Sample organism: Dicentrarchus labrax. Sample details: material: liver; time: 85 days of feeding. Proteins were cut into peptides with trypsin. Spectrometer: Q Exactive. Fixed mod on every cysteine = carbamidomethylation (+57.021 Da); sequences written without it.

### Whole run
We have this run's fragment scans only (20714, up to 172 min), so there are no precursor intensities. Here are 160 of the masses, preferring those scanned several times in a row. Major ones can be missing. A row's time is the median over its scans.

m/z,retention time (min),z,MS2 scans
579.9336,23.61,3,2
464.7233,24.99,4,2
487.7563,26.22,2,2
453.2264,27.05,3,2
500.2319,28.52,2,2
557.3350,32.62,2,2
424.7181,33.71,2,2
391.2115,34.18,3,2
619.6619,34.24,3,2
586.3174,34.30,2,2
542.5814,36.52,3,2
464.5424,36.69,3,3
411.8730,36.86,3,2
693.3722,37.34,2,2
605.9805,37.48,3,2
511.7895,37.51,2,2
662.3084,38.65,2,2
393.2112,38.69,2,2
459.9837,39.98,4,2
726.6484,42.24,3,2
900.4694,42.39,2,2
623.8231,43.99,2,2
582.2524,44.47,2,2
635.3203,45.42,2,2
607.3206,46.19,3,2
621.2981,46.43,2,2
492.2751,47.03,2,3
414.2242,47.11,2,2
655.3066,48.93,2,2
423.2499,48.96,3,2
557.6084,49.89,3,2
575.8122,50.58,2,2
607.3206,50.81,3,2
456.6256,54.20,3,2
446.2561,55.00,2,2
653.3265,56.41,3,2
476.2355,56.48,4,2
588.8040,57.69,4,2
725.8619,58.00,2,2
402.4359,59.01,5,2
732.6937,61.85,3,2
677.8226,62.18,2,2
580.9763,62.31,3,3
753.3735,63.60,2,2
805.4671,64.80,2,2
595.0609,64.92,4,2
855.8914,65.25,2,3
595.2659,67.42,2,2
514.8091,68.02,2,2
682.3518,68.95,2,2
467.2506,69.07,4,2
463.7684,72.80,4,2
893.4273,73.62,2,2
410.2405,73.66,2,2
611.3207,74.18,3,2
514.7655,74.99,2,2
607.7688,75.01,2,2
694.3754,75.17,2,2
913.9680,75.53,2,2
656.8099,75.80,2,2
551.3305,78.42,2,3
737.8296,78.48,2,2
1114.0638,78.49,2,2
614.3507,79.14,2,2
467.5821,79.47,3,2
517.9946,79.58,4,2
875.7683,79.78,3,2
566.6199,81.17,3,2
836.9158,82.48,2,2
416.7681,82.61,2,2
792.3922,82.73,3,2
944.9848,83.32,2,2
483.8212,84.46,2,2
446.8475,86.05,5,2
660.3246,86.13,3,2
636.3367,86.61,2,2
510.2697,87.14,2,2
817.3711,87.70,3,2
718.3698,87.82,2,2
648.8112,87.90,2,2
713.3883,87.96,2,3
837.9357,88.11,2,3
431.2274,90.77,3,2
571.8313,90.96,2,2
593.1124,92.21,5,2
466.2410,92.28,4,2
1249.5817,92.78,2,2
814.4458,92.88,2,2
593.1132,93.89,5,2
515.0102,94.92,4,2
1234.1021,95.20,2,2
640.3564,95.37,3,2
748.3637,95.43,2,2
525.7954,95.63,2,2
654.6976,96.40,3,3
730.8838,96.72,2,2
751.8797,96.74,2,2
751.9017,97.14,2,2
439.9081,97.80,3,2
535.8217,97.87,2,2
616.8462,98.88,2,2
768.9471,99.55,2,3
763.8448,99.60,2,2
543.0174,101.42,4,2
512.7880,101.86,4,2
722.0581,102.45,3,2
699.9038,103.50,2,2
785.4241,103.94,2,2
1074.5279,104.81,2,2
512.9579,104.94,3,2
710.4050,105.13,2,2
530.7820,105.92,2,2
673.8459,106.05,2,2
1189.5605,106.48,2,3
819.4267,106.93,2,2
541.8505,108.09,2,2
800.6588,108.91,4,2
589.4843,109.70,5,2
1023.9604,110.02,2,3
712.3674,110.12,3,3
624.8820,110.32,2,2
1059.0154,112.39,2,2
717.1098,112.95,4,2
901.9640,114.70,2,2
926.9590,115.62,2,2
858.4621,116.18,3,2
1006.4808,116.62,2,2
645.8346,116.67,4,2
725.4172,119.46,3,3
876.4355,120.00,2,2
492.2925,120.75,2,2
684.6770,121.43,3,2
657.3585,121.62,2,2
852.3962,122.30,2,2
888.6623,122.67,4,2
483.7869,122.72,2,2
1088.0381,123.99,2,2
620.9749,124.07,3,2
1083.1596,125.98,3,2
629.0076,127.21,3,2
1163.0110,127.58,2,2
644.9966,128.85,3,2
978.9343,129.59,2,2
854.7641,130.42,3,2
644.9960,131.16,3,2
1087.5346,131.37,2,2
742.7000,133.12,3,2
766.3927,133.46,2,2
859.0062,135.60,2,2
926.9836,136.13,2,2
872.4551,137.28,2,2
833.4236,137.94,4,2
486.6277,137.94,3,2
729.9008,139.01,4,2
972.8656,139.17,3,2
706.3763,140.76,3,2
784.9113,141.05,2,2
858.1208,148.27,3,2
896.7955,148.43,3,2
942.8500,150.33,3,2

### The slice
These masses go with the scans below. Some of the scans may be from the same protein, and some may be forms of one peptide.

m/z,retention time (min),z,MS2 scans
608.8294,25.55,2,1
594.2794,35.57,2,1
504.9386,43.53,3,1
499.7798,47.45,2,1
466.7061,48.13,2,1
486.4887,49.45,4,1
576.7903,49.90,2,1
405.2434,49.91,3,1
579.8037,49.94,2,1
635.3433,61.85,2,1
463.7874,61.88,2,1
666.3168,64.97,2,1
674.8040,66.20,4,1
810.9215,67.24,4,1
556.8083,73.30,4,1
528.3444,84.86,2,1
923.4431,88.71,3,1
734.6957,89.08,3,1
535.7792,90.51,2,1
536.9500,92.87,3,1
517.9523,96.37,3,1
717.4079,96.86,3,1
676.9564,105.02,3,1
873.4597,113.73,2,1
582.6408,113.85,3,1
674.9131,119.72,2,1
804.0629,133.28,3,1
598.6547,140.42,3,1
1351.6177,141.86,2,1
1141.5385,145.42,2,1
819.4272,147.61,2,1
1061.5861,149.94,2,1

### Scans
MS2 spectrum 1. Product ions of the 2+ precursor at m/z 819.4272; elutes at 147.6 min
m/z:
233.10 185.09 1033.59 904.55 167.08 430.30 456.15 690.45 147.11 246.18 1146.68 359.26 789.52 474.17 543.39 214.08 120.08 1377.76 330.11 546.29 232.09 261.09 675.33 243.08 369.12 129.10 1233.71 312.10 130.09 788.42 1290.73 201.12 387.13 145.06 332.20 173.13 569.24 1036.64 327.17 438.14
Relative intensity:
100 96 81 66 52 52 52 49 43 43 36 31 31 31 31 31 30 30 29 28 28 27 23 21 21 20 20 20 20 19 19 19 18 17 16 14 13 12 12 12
Annotation: a2 (233.10); y9 (1033.59); y8 (904.55); y4 (430.30); y6 (690.45); y1 (147.11); y2 (246.18); y10 (1146.68); y3 (359.26); y7 (789.52); b5-18 (474.17); y5 (543.39); int. SGS-18 (214.08); F immonium (120.08); y13 (1377.76); b3-18 (330.11); int. SGS (232.09); b2 (261.09); b2-18 (243.08); y1-18 (129.10); y11 (1233.71); y1-17 (130.09); y12 (1290.73); int. SL (201.12); b4-18 (387.13); int. SG (145.06); int. FLA (332.20); int. SL-28 (173.13)
Putative IDs:
- EMSGSLEDVFLAIVK: secure
Source protein: Annexin (anxa4, A0A8P4KQ98)

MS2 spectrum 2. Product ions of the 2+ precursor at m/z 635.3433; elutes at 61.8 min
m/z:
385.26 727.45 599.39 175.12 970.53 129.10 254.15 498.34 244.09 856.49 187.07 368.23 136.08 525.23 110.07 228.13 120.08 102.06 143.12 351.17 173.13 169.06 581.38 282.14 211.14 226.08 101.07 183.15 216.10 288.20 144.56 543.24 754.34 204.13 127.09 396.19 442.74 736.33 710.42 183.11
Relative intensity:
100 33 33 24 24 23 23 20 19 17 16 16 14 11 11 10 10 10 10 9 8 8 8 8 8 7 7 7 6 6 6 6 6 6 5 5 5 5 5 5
Annotation: y3 (385.26); y6 (727.45); y5 (599.39); y1 (175.12); y8 (970.53); y4 (498.34); int. NE (244.09); y7 (856.49); b2 (187.07); y3-17 (368.23); b5-18 (525.23); int. IN (228.13); a1 (102.06); b2-18 (169.06); y5-18 (581.38); b3-18 (282.14); int. IP (211.14); int. NE-18 (226.08); Q immonium (101.07); int. IP-28 (183.15); int. NE-28 (216.10); y2 (288.20); b5 (543.24); b7-18 (754.34); b4-18 (396.19); y6-17 (710.42)
Putative IDs:
- EGINEQTIPLR: secure
Source protein: Proteasome subunit beta (beta 1, A0A455ZB90)

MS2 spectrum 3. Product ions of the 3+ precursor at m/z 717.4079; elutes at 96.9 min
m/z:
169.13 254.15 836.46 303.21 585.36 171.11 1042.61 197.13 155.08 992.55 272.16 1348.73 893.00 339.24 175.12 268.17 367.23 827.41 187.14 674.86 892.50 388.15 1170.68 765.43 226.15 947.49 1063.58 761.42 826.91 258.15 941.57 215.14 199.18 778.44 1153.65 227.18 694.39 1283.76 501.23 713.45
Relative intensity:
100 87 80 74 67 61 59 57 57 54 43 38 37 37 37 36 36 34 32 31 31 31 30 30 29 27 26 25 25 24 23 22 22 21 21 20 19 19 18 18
Annotation: int. GPV (254.15); y5 (585.36); b2 (171.11); y9 (1042.61); y16^2 M+1 (893.00); a4 (339.24); b3 (268.17); b4 (367.23); y16^2 (892.50); int. DSNA (388.15); y10 (1170.68); y2-18 (258.15); y8 (941.57); y14^2 (778.44); y10-17 (1153.65); y11 (1283.76); y6 (713.45)
Putative IDs:
- IGPVLDSNALQTEVKPVLEK: secure
Source protein: Protein phosphatase 2, regulatory subunit A, beta b (A0A8P4GND2)

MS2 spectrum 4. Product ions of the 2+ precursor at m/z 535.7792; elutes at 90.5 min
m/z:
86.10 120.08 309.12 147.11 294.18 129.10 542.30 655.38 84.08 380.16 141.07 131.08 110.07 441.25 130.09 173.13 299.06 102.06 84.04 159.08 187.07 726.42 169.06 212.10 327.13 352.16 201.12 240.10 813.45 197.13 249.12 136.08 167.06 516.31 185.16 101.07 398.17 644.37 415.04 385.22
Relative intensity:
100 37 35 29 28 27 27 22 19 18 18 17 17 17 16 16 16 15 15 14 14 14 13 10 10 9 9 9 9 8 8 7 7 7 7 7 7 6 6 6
Annotation: L/I immonium (86.10); F immonium (120.08); y1 (147.11); y2 (294.18); y1-18 (129.10); y4 (542.30); y5 (655.38); K-17 immonium (84.08); y3 (441.25); y1-17 (130.09); a1 (102.06); E-18 immonium (84.04); a2 (159.08); b2 (187.07); y6 (726.42); b2-18 (169.06); b4-18 (327.13); b3-18 (240.10); y7 (813.45); int. TF (249.12); b5-18 (398.17)
Putative IDs:
- EGASALTFFK: secure
Source protein: UDP-glucuronosyltransferase (ugt5d1, A0A8C4DWD0)

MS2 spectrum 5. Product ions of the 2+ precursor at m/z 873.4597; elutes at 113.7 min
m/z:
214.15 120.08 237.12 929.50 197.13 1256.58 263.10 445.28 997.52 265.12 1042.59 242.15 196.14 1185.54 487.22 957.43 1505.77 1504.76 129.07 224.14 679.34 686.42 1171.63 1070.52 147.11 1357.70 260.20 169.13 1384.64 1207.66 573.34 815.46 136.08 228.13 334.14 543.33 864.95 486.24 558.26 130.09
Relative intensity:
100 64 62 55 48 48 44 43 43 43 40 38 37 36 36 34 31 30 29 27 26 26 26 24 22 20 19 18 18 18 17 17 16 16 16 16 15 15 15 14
Annotation: a2 (214.15); F immonium (120.08); y8 (929.50); int. FD (263.10); y4 (445.28); y9 (1042.59); b2 (242.15); b4-17 (487.22); y13 M+1 (1505.77); y13 (1504.76); b2-18 (224.14); y6 (686.42); y10 (1171.63); y1 (147.11); y12 (1357.70); y2 (260.20); y5 (573.34); y7 (815.46); int. IN (228.13); int. FDA (334.14); b4-18 (486.24); b5-17 (558.26); y1-17 (130.09)
Putative IDs:
- QIFDAEINELQGQIK: secure
Source protein: 'Keratin, type II cytoskeletal 8' (KRT8, E6ZFH1)
Likely also present: TYVQADIYDEFVER (2+, m/z 874.41): b2 (265.12); y5 (679.34); y7 (957.43); y8 (1070.52); y9 (1185.54); y10 (1256.58); y11 (1384.64)

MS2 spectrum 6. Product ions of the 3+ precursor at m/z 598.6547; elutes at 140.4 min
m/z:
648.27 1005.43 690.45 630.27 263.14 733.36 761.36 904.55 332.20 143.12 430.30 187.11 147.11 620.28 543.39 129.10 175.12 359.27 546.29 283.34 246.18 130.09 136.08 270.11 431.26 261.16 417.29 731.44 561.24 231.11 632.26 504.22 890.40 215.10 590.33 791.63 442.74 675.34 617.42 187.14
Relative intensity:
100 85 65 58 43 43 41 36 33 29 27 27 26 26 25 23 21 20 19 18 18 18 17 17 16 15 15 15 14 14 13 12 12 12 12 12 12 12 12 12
Compared with scan 1, this peptide measures about 156.10 Da heavier. Recurring here: that scan's y1, y2, y3, y4, y5, y6 and y8.
Annotation: b6 (648.27); b9 (1005.43); y6 (690.45); b6-18 (630.27); a7 (733.36); b7 (761.36); y8 (904.55); int. FLA (332.20); y4 (430.30); int. DV-28 (187.11); y1 (147.11); a6 (620.28); y5 (543.39); y1-18 (129.10); y3 (359.27); y2 (246.18); y1-17 (130.09); int. VFLA (431.26); int. FL (261.16); b5 (561.24); b4 (504.22); b8 (890.40); int. DV (215.10)
Putative IDs:
- REMSGSLEDVFLAIVK: secure
Source protein: Annexin (anxa4, A0A8P4KQ98)

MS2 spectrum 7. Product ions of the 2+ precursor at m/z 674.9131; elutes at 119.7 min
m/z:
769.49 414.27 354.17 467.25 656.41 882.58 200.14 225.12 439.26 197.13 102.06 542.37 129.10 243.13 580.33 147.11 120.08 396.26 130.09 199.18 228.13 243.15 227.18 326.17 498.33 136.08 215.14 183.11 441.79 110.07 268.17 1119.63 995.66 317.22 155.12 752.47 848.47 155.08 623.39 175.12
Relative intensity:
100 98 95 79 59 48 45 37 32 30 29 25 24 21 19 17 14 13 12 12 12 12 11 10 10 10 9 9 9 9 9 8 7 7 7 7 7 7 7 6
Annotation: y7 (769.49); y4 (414.27); b3 (354.17); b4 (467.25); y6 (656.41); y8 (882.58); int. LN-28 (200.14); b2 (225.12); a4 (439.26); a2 (197.13); E immonium (102.06); y5 (542.37); y1-18 (129.10); int. LE (243.13); b5 (580.33); y1 (147.11); y4-18 (396.26); y1-17 (130.09); int. LL-28 (199.18); int. LN (228.13); int. NK (243.15); int. LL (227.18); a3 (326.17); y9^2 (498.33); int. LE-28 (215.14); y8^2 (441.79); int. PGL (268.17); y9 (995.66); y3 (317.22); y7-17 (752.47); int. PG (155.08)
Putative IDs:
- (pyro)-QLELLLNKPGLK: uncertain
- (pyro)-QLELILNKPGLK: uncertain
Source protein: NADP-dependent oxidoreductase domain-containing protein (LOC127353522, A0A8C4NWF5)

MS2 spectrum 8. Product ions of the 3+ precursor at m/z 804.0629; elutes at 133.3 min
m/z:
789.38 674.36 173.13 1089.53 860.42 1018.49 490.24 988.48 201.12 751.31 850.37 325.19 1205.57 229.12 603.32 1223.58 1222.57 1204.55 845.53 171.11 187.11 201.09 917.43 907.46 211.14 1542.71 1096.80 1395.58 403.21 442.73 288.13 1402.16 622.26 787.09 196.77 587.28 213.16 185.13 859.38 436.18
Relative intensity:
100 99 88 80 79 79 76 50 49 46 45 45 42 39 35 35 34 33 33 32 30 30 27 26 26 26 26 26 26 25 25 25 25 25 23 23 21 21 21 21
Annotation: y7 (789.38); y6 (674.36); int. SL-28 (173.13); y11 (1089.53); y8 (860.42); y10 (1018.49); y4 (490.24); b9 (988.48); int. SL (201.12); y5 (603.32); b11 M+1 (1223.58); b11 (1222.57); b11-18 (1204.55); int. VA (171.11); int. SV (187.11); int. AE (201.09); b8 (917.43); y3 (403.21); int. LA (185.13)
Putative IDs:
- KSWDSLAEAFSVASAADALSNNR: secure
Source protein: Dolichyl-diphosphooligosaccharide--protein glycosyltransferase subunit 2 (rpn2, A0A8C4FDG4)

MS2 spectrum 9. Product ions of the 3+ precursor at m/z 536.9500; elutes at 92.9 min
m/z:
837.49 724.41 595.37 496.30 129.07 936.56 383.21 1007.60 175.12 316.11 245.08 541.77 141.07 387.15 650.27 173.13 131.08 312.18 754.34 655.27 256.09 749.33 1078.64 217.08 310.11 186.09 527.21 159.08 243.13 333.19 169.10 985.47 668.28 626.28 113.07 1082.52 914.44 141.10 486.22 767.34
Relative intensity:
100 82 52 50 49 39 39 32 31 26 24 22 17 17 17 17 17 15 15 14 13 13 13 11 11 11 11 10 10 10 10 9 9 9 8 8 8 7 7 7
Annotation: y7 (837.49); y6 (724.41); y5 (595.37); y4 (496.30); b2 (129.07); y8 (936.56); y3 (383.21); y9 (1007.60); y1 (175.12); int. DEA (316.11); int. DE (245.08); int. GT-18 (141.07); int. DEAA (387.15); int. GT-28 (131.08); y2 (312.18); b9-18 (754.34); b8-18 (655.27); y10 (1078.64); int. TD (217.08); b3 (186.09); int. GT (159.08); int. IE (243.13)
Putative IDs:
- GAGTDEAAVIEVLAHR: secure
Source protein: Annexin (anxa4, A0A8P4KQ98)

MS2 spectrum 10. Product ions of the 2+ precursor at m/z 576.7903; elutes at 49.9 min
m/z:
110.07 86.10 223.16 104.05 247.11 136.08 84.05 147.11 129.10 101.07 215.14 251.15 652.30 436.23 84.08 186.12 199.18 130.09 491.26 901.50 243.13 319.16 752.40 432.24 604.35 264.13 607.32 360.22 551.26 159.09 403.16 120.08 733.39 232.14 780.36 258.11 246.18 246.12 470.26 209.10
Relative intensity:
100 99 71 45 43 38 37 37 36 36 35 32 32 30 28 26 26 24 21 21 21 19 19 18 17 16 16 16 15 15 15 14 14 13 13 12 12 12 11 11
Annotation: L/I immonium (86.10); M immonium (104.05); Y immonium (136.08); E-18 immonium (84.05); y1 (147.11); y1-18 (129.10); a1 (101.07); K-17 immonium (84.08); y1-17 (130.09); y4 (491.26); y5 (604.35); a2 (264.13); y3 (360.22); b3-17 (403.16); y6 (733.39); y2 (246.18)
Putative IDs:
- QYQELMNVK: secure
Source protein: 'Keratin, type II cytoskeletal 8' (KRT8, E6ZFH1)
Likely also present: HIEVQILGDK (2+, m/z 576.32): b2 (251.15); y3 (319.16); y4 (432.24); b5 (607.32); y8 (901.50)

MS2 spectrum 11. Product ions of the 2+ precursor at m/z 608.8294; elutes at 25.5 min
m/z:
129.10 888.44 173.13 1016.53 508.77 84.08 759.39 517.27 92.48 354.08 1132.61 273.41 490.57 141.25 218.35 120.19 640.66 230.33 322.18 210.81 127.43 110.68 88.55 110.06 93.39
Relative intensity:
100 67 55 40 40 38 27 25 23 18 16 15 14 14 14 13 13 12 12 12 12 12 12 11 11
Annotation: y8 (888.44); a2 (173.13); y9 (1016.53); y9^2 (508.77); K-17 immonium (84.08); y7 (759.39); y5 (517.27)
Putative IDs:
- TVKEELGVEGR: probable
Source protein: Hemopexin (hpxb, A0A8C4HWD1)

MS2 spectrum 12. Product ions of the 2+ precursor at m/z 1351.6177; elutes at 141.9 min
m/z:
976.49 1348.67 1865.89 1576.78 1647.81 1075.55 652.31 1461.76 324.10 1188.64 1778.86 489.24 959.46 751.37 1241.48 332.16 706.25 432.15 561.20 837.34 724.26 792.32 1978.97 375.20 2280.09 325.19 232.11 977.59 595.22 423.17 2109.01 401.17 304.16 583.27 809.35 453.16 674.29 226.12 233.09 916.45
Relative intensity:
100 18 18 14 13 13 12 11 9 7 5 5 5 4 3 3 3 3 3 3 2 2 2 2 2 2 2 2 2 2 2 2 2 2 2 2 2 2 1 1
Annotation: y8 (976.49); y11 (1348.67); y16 (1865.89); y13 (1576.78); y14 (1647.81); y9 (1075.55); y5 (652.31); y12 (1461.76); b2 (324.10); y10 (1188.64); y15 (1778.86); y4 (489.24); y8-17 (959.46); y6 (751.37); b11 (1241.48); b6-18 (706.25); int. CVGD (432.15); b7 (837.34); b6 (724.26); y17 (1978.97); y3 (375.20); int. VPQ (325.19); b5 (595.22); b3 (423.17); int. VGDE (401.17); y2 (304.16); a7 (809.35); int. PQ (226.12)
Putative IDs:
- YCVGDEISMADICLVPQVYNAER: secure
Source protein: Maleylacetoacetate isomerase (gstz1, A0A8P4G375)

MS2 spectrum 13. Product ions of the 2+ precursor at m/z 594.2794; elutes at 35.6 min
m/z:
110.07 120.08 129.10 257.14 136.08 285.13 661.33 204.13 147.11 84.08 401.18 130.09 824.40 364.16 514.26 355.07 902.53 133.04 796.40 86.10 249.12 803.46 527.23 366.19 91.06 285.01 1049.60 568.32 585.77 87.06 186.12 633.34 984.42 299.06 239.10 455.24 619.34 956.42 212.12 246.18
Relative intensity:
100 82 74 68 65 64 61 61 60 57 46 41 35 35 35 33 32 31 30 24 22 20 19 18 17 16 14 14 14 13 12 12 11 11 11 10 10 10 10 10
Annotation: F immonium (120.08); y1-18 (129.10); Y immonium (136.08); b5 (661.33); y2 (204.13); y1 (147.11); K-17 immonium (84.08); b3 (401.18); y1-17 (130.09); b6 (824.40); y3 (364.16); b4 (514.26); C(cam) immonium (133.04); a6 (796.40); L/I immonium (86.10); b4-17^2 (249.12); y4 (527.23); p-17^2 (585.77); y2-18 (186.12); a5 (633.34); b7 (984.42); a7 (956.42)
Putative IDs:
- REDIFYCGK: secure
Source protein: NADP-dependent oxidoreductase domain-containing protein (LOC127353522, A0A8C4NWF5)
Likely also present: HFVALSTNAVK (2+, m/z 593.83): y2 (246.18); b2 (285.13); b4 (455.24); b5 (568.32); y6 (619.34); y8 (803.46); y9 (902.53); y10 (1049.60)

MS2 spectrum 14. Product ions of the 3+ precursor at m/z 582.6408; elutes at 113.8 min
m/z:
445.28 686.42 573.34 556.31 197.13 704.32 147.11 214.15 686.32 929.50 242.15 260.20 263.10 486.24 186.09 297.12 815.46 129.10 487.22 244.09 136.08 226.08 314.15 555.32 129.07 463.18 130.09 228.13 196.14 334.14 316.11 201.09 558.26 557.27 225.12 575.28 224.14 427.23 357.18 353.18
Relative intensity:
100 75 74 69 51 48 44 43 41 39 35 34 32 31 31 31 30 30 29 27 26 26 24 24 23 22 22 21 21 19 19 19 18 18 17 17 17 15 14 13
The same neutral mass as scan 5, at another charge and at about the same time. Shared peaks include that scan's b2, y1, y2, y4, y5, y6, y7 and y8.
Annotation: y4 (445.28); y6 (686.42); y5 (573.34); y5-17 (556.31); b6 (704.32); y1 (147.11); a2 (214.15); b6-18 (686.32); y8 (929.50); b2 (242.15); y2 (260.20); int. FD (263.10); b4-18 (486.24); int. QG (186.09); y7 (815.46); y1-18 (129.10); b4-17 (487.22); int. NE (244.09); int. NE-18 (226.08); int. QGQ (314.15); int. FDAE (463.18); y1-17 (130.09); int. IN (228.13); int. FDA (334.14); int. DAE (316.11); int. AE (201.09); b5-17 (558.26); b5-18 (557.27); b2-17 (225.12); b5 (575.28); b2-18 (224.14); int. LQGQ (427.23); int. EIN (357.18)
Putative IDs:
- QIFDAEINELQGQIK: secure
Source protein: 'Keratin, type II cytoskeletal 8' (KRT8, E6ZFH1)

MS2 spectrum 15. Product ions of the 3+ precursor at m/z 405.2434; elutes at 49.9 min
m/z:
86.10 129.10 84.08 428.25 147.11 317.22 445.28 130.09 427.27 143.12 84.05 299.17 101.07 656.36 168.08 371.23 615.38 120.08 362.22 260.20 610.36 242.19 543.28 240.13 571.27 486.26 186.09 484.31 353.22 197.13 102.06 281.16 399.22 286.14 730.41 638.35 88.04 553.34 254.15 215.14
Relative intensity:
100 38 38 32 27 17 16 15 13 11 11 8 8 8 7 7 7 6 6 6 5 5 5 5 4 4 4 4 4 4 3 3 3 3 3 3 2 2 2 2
Annotation: L/I immonium (86.10); y1-18 (129.10); K-17 immonium (84.08); y4-17 (428.25); y1 (147.11); y3 (317.22); y4 (445.28); y1-17 (130.09); y4-18 (427.27); E-18 immonium (84.05); int. GIQ (299.17); Q immonium (101.07); b6 (656.36); b3 (371.23); y6 (615.38); y2 (260.20); b2 (242.19); int. KELD (486.26); int. QG (186.09); b4 (484.31); b3-18 (353.22); E immonium (102.06); int. LDGI (399.22); int. LDG (286.14); y7 (730.41); b6-18 (638.35); D immonium (88.04)
Putative IDs:
- LKELDGIQGIK: secure
Source protein: Dehydrogenase/reductase SDR family member 6 (A0A8C4DI87)

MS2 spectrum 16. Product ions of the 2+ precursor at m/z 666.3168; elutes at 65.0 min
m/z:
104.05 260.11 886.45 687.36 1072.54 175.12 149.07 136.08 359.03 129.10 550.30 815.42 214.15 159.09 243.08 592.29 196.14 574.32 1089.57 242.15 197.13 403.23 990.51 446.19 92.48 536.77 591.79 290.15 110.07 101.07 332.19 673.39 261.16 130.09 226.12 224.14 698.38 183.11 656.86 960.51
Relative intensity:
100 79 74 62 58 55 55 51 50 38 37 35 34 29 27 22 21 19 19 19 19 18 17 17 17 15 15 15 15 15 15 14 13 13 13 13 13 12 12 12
Annotation: M immonium (104.05); b2 (260.11); y7 (886.45); y5 (687.36); y8 (1072.54); y1 (175.12); y4 (550.30); y6 (815.42); W immonium (159.09); b2-17 (243.08); y9-17^2 (592.29); y3 (403.23); b3 (446.19); y8^2 (536.77); y9-18^2 (591.79); y2 (290.15); H immonium (110.07); Q immonium (101.07)
Putative IDs:
- MQWAQHFIDR: secure
Source protein: Maleylacetoacetate isomerase (gstz1, A0A8P4G375)

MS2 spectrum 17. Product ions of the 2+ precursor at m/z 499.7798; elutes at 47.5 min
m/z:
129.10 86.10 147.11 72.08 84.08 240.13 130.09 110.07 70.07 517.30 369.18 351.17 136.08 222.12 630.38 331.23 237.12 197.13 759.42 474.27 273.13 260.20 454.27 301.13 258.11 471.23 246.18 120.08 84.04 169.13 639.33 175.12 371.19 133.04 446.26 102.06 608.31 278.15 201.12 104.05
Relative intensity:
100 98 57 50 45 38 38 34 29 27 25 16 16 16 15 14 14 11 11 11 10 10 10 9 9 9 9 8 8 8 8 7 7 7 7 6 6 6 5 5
Annotation: y1-18 (129.10); L/I immonium (86.10); y1 (147.11); K-17 immonium (84.08); b2 (240.13); y1-17 (130.09); y5 (517.30); b3 (369.18); b3-18 (351.17); b2-18 (222.12); y6 (630.38); y3 (331.23); y7 (759.42); y2 (260.20); int. ADA (258.11); a1 (84.04); int. IADA (371.19); y4 (446.26); E immonium (102.06)
Putative IDs:
- (pyro)-QKEIADAIK: secure
Source protein: Aldehyde dehydrogenase (aldh3a2b, A0A8C4D9G3)

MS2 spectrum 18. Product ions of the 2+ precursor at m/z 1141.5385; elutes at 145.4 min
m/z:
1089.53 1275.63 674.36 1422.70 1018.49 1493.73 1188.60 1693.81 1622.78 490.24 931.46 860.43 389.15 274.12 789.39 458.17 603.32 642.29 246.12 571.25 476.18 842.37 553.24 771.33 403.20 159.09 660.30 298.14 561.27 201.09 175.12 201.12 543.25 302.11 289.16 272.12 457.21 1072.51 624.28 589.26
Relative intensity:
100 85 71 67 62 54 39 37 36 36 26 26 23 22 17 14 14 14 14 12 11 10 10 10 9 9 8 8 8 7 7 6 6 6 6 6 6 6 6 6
Against scan 8, the neutral mass is about 128.10 Da lighter. Shared peaks include that scan's y3, y4, y5, y6, y7, y8, y10 and y11.
Annotation: y11 (1089.53); y13 (1275.63); y6 (674.36); y14 (1422.70); y10 (1018.49); y15 (1493.73); y12 (1188.60); y17 (1693.81); y16 (1622.78); y4 (490.24); y9 (931.46); y8 (860.43); b3 (389.15); b2 (274.12); y7 (789.39); b4-18 (458.17); y5 (603.32); b6-18 (642.29); a2 (246.12); b5-18 (571.25); b4 (476.18); b8-18 (842.37); b7-18 (771.33); y3 (403.20); W immonium (159.09); b6 (660.30); a5 (561.27); int. AE (201.09); y1 (175.12); int. SL (201.12); int. WD (302.11); y2 (289.16); int. AEA (272.12); y11-17 (1072.51); b5 (589.26)
Putative IDs:
- SWDSLAEAFSVASAADALSNNR: secure
Source protein: Dolichyl-diphosphooligosaccharide--protein glycosyltransferase subunit 2 (rpn2, A0A8C4FDG4)

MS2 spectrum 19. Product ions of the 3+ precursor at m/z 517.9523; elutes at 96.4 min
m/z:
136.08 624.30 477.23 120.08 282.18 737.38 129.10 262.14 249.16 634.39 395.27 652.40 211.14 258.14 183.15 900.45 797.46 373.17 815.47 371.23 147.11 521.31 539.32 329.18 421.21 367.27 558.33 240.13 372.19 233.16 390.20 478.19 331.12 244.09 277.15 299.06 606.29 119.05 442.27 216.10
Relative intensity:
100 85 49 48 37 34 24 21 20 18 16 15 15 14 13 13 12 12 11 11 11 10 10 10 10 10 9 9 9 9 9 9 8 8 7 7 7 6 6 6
Annotation: Y immonium (136.08); y5 (624.30); y4 (477.23); F immonium (120.08); int. PLA (282.18); y6 (737.38); y1-18 (129.10); y2 (262.14); int. LY-28 (249.16); b6-18 (634.39); int. PLAL (395.27); b6 (652.40); int. PL (211.14); b2 (258.14); int. PL-28 (183.15); y7 (900.45); b7-18 (797.46); y3-17 (373.17); b7 (815.47); y1 (147.11); b5-18 (521.31); b5 (539.32); int. PLALY (558.33); b2-18 (240.13); y3-18 (372.19); y3 (390.20); int. FSQD (478.19); int. SQD (331.12); int. QD (244.09); int. LY (277.15); y5-18 (606.29); int. SQ (216.10)
Putative IDs:
- EKPLALYIFSQDK: secure
Source protein: Aldehyde dehydrogenase (aldh3a2b, A0A8C4D9G3)

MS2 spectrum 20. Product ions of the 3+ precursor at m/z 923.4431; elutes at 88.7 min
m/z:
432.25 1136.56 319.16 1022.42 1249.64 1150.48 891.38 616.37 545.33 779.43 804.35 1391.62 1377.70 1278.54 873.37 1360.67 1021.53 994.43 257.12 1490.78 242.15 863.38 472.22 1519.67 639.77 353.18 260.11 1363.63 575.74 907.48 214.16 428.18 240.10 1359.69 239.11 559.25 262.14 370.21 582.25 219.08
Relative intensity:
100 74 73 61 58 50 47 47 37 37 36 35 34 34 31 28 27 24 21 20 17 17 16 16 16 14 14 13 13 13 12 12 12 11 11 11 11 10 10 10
Annotation: y4 (432.25); y10 (1136.56); y3 (319.16); b10 (1022.42); y11 (1249.64); b11 (1150.48); b9 (891.38); y6 (616.37); y5 (545.33); y7 (779.43); b8 (804.35); b13 (1391.62); y12 (1377.70); b12 (1278.54); b9-18 (873.37); y12-17 (1360.67); y9 (1021.53); a10 (994.43); int. QQ (257.12); y13 (1490.78); int. QL (242.15); a9 (863.38); b4 (472.22); b14 (1519.67); b12^2 (639.77); int. MQ (260.11); a13 (1363.63); b11^2 (575.74); y8 (907.48); int. QL-28 (214.16); y12-18 (1359.69); b5 (559.25); y2 (262.14); int. QQL (370.21); int. SM (219.08)
Putative IDs:
- GREESSGTSMQQLQLDNQYAILGDK: secure
Source protein: CDV3 homolog (CDV3, E6ZJ81)

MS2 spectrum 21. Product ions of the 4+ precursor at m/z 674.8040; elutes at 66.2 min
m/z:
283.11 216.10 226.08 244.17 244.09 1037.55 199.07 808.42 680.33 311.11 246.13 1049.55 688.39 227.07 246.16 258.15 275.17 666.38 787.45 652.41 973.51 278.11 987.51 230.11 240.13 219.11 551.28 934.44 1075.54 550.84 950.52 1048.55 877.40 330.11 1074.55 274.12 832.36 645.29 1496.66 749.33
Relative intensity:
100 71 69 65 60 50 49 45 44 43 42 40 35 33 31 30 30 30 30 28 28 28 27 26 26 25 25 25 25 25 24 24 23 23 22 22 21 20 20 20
Annotation: a2 (216.10); b2-18 (226.08); b2 (244.09); y6 (808.42); y5 (680.33); b2-17 (227.07); y2-17 (258.15); y2 (275.17); y4 (551.28); y13^2 (877.40); y11 (1496.66)
Putative IDs:
- NENQDTQIEKEDEEWKEFEQK: probable
Source protein: CDV3 homolog (CDV3, E6ZJ81)

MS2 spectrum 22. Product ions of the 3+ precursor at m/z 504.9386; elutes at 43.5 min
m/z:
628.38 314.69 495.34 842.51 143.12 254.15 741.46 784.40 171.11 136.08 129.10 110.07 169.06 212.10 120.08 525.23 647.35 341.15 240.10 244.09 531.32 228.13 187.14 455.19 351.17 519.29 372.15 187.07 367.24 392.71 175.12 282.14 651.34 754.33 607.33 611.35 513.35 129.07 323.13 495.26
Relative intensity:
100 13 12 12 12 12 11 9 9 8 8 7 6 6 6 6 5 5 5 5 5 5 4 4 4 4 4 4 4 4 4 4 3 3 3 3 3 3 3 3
Against scan 2, this peptide measures about 243.12 Da heavier. The peaks in common include that scan's b2. Moved by the same mass: that scan's y2 to 531.32 (y4 here), y3 to 628.38 (y5 here), y4 to 741.46 (y6 here), y5 to 842.51 (y7 here).
Annotation: y5 (628.38); y5^2 (314.69); int. PLRK (495.34); y7 (842.51); int. GI-28 (143.12); y6 (741.46); int. GI (171.11); b2-18 (169.06); b5-18 (525.23); int. NE (244.09); y4 (531.32); int. IN (228.13); int. NEQ (372.15); b2 (187.07); int. PLR (367.24); b3-18 (282.14); b7-18 (754.33); y10^2 (607.33); y5-17 (611.35)
Putative IDs:
- EGINEQTIPLRKD: secure
Source protein: Proteasome subunit beta (beta 1, A0A455ZB90)

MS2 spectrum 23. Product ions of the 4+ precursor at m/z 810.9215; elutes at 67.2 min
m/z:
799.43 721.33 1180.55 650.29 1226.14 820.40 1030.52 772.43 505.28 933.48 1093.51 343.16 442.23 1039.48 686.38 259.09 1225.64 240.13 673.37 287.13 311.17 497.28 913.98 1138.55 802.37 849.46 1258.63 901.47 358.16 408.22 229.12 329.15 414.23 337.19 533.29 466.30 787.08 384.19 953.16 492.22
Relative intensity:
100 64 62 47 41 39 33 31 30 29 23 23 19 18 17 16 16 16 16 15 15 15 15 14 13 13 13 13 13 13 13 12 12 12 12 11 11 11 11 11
Annotation: y15^2 (799.43); y23^2 M+1 (1226.14); int. PPPAAA (505.28); int. PESK (442.23); y13^2 (686.38); y23^2 (1225.64); int. AAP (240.13); b4 (287.13); int. PAAA (311.17); y5 (497.28); int. VEE (358.16); int. PPAAA (408.22); int. AAPP (337.19); y15^3 (533.29); b5 (384.19); y28^3 (953.16)
Putative IDs:
- SGAAPPPAAAPAVEEVEVPESKPSGVYRPPGAR: uncertain
Source protein: CDV3 homolog (CDV3, E6ZJ81), if the peptide is right

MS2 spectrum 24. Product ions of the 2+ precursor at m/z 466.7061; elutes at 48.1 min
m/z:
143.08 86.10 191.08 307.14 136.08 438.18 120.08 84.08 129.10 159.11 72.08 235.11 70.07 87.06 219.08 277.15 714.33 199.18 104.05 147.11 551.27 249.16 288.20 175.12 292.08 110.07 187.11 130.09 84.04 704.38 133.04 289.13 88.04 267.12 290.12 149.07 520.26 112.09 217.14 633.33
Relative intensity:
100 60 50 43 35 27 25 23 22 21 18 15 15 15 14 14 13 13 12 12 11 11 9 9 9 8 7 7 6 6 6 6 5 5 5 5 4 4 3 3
Annotation: L/I immonium (86.10); a2 (191.08); y2 (307.14); Y immonium (136.08); y3 (438.18); K-17 immonium (84.08); y1-18 (129.10); b2 (219.08); int. YL (277.15); y5 (714.33); M immonium (104.05); y1 (147.11); y4 (551.27); int. YL-28 (249.16); int. MC (292.08); y1-17 (130.09); C(cam) immonium (133.04); y2-18 (289.13); y2-17 (290.12)
Putative IDs:
- SMYLMCK: secure
Source protein: Dehydrogenase/reductase SDR family member 6 (A0A8C4DI87)

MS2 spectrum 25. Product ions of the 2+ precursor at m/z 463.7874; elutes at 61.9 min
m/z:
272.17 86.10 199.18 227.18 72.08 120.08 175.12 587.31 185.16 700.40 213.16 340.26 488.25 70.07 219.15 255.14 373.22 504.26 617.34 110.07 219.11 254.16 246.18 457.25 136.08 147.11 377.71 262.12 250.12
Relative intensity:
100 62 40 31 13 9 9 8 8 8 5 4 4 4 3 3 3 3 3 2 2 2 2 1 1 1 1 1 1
Annotation: y2 (272.17); L/I immonium (86.10); a2 (199.18); b2 (227.18); V immonium (72.08); y1 (175.12); y5 (587.31); int. IV-28 (185.16); y6 (700.40); int. IV (213.16); b3 (340.26); y4 (488.25); P immonium (70.07); y2-17 (255.14); y2-18 (254.16)
Putative IDs:
- LLIVTDPR: secure
Source protein: Small ribosomal subunit protein uS2 (rpsa, K7DWA9)

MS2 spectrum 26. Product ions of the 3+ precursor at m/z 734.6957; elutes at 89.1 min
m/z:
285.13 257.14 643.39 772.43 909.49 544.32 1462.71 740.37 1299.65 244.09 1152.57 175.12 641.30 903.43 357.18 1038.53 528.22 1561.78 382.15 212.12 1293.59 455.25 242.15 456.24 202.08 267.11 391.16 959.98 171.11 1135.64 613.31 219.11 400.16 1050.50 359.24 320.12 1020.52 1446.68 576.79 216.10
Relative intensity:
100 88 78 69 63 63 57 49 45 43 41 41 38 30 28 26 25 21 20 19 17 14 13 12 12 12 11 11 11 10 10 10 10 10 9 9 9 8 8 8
Annotation: b2 (285.13); a2 (257.14); y6 (643.39); y7 (772.43); y8 (909.49); y5 (544.32); y12 (1462.71); b7 (740.37); y11 (1299.65); int. NE (244.09); y10 (1152.57); y1 (175.12); b6 (641.30); b8 (903.43); int. DGAL (357.18); y9 (1038.53); b5 (528.22); y13 (1561.78); b3-18 (382.15); b11 (1293.59); y8^2 (455.25); int. GAL (242.15); int. EH (267.11); int. FNE (391.16); a6 (613.31); b3 (400.16); b9 (1050.50); y3 (359.24); int. FDG (320.12); y9-18 (1020.52); y10^2 (576.79); int. NE-28 (216.10)
Putative IDs:
- HFDGALVYFNEHEVGQAIR: secure
Source protein: NADP-dependent oxidoreductase domain-containing protein (LOC127353522, A0A8C4NWF5)

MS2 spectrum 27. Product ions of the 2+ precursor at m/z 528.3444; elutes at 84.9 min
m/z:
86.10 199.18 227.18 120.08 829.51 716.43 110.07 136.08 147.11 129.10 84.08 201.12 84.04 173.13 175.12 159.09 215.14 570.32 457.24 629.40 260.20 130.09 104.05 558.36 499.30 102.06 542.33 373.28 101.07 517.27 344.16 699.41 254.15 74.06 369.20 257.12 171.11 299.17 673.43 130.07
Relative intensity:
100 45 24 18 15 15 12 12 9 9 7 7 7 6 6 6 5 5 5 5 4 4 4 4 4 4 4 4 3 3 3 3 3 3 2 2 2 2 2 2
Annotation: L/I immonium (86.10); a2 (199.18); b2 (227.18); y8 (829.51); y7 (716.43); y1 (147.11); y1-18 (129.10); K-17 immonium (84.08); int. LS (201.12); Q-17 immonium (84.04); int. LS-28 (173.13); y6 (629.40); y2 (260.20); y1-17 (130.09); y5 (558.36); y3 (373.28); Q immonium (101.07); int. SAGQ (344.16); int. AGQ (257.12); int. GQI (299.17)
Putative IDs:
- LLLSAGQIIK: secure
Source protein: WD repeat domain 43 (wdr43, A0A8C4NTQ6)

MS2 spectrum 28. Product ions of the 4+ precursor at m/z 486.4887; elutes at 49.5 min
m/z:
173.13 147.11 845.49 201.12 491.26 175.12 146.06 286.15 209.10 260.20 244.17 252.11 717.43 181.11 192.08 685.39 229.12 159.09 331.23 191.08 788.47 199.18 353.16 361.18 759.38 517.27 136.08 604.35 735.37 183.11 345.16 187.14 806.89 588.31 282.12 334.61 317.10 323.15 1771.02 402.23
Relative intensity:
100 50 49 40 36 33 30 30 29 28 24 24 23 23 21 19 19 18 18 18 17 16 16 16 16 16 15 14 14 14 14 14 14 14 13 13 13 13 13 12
Annotation: y1 (147.11); y8 (845.49); y4 (491.26); y2 (260.20); int. GGH (252.11); y6 (717.43); y3 (331.23); a2 (191.08); y7 (788.47); y5 (604.35); int. ICA (345.16); int. SGH (282.12); int. GHGA (323.15)
Putative IDs:
- MSISGHSM(ox)GGHGALICALK: uncertain
- M(ox)SISGHSMGGHGALICALK: outside chance
Source protein: S-formylglutathione hydrolase (esd, A0A8P4K8E5)

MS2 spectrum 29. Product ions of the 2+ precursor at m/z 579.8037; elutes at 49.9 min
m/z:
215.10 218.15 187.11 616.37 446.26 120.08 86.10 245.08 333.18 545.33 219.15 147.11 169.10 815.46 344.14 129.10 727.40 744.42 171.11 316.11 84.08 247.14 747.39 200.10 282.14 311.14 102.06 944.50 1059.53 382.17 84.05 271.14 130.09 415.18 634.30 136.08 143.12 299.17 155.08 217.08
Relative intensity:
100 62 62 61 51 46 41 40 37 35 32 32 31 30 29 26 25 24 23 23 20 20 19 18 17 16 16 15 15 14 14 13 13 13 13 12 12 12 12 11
Annotation: b2 (215.10); y2 (218.15); a2 (187.11); y6 (616.37); y4 (446.26); L/I immonium (86.10); int. DE (245.08); y3 (333.18); y5 (545.33); y1 (147.11); y8 (815.46); b3 (344.14); y1-18 (129.10); y7-17 (727.40); y7 (744.42); int. AV (171.11); int. DEA (316.11); K-17 immonium (84.08); int. AQ (200.10); E immonium (102.06); y9 (944.50); y10 (1059.53); E-18 immonium (84.05); int. AQA (271.14); y1-17 (130.09); b4 (415.18); int. AV-28 (143.12); int. QAV (299.17); int. DE-28 (217.08)
Putative IDs:
- VDEAQAVLDAK: secure
Source protein: Annexin (anxa4, A0A8P4KQ98)

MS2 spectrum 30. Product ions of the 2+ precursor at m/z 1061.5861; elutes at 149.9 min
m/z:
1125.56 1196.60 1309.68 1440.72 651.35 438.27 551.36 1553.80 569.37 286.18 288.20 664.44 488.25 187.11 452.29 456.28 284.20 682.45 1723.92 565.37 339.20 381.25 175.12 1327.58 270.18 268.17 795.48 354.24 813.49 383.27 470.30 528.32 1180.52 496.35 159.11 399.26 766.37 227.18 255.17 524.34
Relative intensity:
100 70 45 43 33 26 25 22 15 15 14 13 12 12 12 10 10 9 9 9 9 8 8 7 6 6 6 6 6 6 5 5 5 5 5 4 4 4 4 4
Annotation: y9 (1125.56); y10 (1196.60); y11 (1309.68); y12 (1440.72); y5 (651.35); b5-18 (438.27); b6-18 (551.36); y13 (1553.80); b6 (569.37); b3 (286.18); y2 (288.20); b7-18 (664.44); b2 (187.11); b5 (456.28); int. LGL (284.20); b7 (682.45); y15 (1723.92); b4-18 (381.25); y1 (175.12); int. VLG (270.18); b3-18 (268.17); b8-18 (795.48); b8 (813.49); int. VLGL (383.27); a2 (159.11); b4 (399.26); y6 (766.37); int. LL (227.18)
Putative IDs:
- SVVLGLLMLAPVYDAYELR: secure
Source protein: Annexin (anxa4, A0A8P4KQ98)

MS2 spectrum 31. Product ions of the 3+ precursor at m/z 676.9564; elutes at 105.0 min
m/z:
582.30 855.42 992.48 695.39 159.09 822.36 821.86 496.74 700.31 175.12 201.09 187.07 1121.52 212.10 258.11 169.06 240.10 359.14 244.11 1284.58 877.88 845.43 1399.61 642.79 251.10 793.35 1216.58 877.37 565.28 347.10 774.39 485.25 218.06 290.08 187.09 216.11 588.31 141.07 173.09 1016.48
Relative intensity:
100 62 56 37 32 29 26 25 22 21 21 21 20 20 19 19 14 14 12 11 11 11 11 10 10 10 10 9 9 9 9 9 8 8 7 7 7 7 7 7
Annotation: no assignments
Putative IDs: no confident match

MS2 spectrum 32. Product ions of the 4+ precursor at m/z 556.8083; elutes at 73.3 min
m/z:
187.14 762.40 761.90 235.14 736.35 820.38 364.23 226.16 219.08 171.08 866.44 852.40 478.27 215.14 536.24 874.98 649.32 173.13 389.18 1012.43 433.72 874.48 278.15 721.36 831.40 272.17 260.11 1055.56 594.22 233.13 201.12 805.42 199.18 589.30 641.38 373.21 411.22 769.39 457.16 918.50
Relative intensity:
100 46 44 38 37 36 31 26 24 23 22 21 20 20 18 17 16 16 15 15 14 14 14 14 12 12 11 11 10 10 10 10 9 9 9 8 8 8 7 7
Annotation: a2 (187.14); y12^2 M+1 (762.40); y12^2 (761.90); b2 (215.14); y14^2 M+1 (874.98); y14^2 (874.48); y8 (1055.56); y6 (805.42); y3 (373.21); y7 (918.50)
Putative IDs:
- TLYVPKPEIQHLFREPEK: probable
Source protein: Dolichyl-diphosphooligosaccharide--protein glycosyltransferase subunit 2 (rpn2, A0A8C4FDG4)

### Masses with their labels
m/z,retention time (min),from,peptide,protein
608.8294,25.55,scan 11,TVKEELGVEGR,hpxb
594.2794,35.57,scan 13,REDIFYCGK,NADP-dependent oxidoreductase domain-containing protein (A0A8C4NWF5)
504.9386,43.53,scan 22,EGINEQTIPLRKD,beta 1
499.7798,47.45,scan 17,(pyro)-QKEIADAIK,aldh3a2b
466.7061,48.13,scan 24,SMYLMCK,Dehydrogenase/reductase SDR family member 6 (A0A8C4DI87)
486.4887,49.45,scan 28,MSISGHSM(ox)GGHGALICALK (site uncertain),esd
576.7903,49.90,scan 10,QYQELMNVK,KRT8
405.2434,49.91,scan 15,LKELDGIQGIK,Dehydrogenase/reductase SDR family member 6 (A0A8C4DI87)
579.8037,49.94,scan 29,VDEAQAVLDAK,anxa4
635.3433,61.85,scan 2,EGINEQTIPLR,beta 1
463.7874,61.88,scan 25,LLIVTDPR,rpsa
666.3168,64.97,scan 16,MQWAQHFIDR,gstz1
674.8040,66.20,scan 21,NENQDTQIEKEDEEWKEFEQK,CDV3
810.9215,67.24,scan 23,SGAAPPPAAAPAVEEVEVPESKPSGVYRPPGAR (uncertain),"CDV3, if the peptide is right"
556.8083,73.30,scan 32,TLYVPKPEIQHLFREPEK,rpn2
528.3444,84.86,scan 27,LLLSAGQIIK,wdr43
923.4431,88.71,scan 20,GREESSGTSMQQLQLDNQYAILGDK,CDV3
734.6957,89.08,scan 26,HFDGALVYFNEHEVGQAIR,NADP-dependent oxidoreductase domain-containing protein (A0A8C4NWF5)
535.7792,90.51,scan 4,EGASALTFFK,ugt5d1
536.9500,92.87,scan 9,GAGTDEAAVIEVLAHR,anxa4
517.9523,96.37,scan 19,EKPLALYIFSQDK,aldh3a2b
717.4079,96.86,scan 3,IGPVLDSNALQTEVKPVLEK,"Protein phosphatase 2, regulatory subunit A, beta b (A0A8P4GND2)"
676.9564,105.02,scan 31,unknown,-
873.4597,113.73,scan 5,QIFDAEINELQGQIK,KRT8
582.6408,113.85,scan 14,QIFDAEINELQGQIK,KRT8
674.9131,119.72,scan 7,(pyro)-QLELLLNKPGLK (I or L uncertain),NADP-dependent oxidoreductase domain-containing protein (A0A8C4NWF5)
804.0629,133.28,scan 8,KSWDSLAEAFSVASAADALSNNR,rpn2
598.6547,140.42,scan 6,REMSGSLEDVFLAIVK,anxa4
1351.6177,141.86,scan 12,YCVGDEISMADICLVPQVYNAER,gstz1
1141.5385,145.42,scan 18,SWDSLAEAFSVASAADALSNNR,rpn2
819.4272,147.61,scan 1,EMSGSLEDVFLAIVK,anxa4
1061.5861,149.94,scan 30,SVVLGLLMLAPVYDAYELR,anxa4

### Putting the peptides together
- Scans 1, 6, 9, 29 and 30: 5 peptides of Annexin (anxa4, A0A8P4KQ98). These scans cover residues 31-46, 80-98, 168-178 and 228-243 of its 320 residues.
- Scans 2 and 22: 2 peptides of Proteasome subunit beta (beta 1, A0A455ZB90). These scans cover residues 225-237 of its 237 residues.
- Scans 5, 10 and 14: 2 peptides of 'Keratin, type II cytoskeletal 8' (KRT8, E6ZFH1). These scans cover residues 269-283 and 416-424 of its 557 residues.
- Scans 7, 13 and 26: 3 peptides of NADP-dependent oxidoreductase domain-containing protein (LOC127353522, A0A8C4NWF5). These scans cover residues 51-69, 79-87 and 175-186 of its 341 residues.
- Scans 8, 18 and 32: 3 peptides of Dolichyl-diphosphooligosaccharide--protein glycosyltransferase subunit 2 (rpn2, A0A8C4FDG4). These scans cover residues 258-280 and 525-542 of its 677 residues.
- Scans 12 and 16: 2 peptides of Maleylacetoacetate isomerase (gstz1, A0A8P4G375). These scans cover residues 128-137 and 153-175 of its 216 residues.
- Scans 15 and 24: 2 peptides of Dehydrogenase/reductase SDR family member 6 (A0A8C4DI87). These scans cover residues 67-77 and 132-138 of its 269 residues.
- Scans 17 and 19: 2 peptides of Aldehyde dehydrogenase (aldh3a2b, A0A8C4D9G3). These scans cover residues 41-49 and 359-371 of its 508 residues.
- Scans 20 and 21: 2 peptides of CDV3 homolog (CDV3, E6ZJ81). These scans cover residues 53-73 and 206-230 of its 230 residues. Scan 23 may belong here too.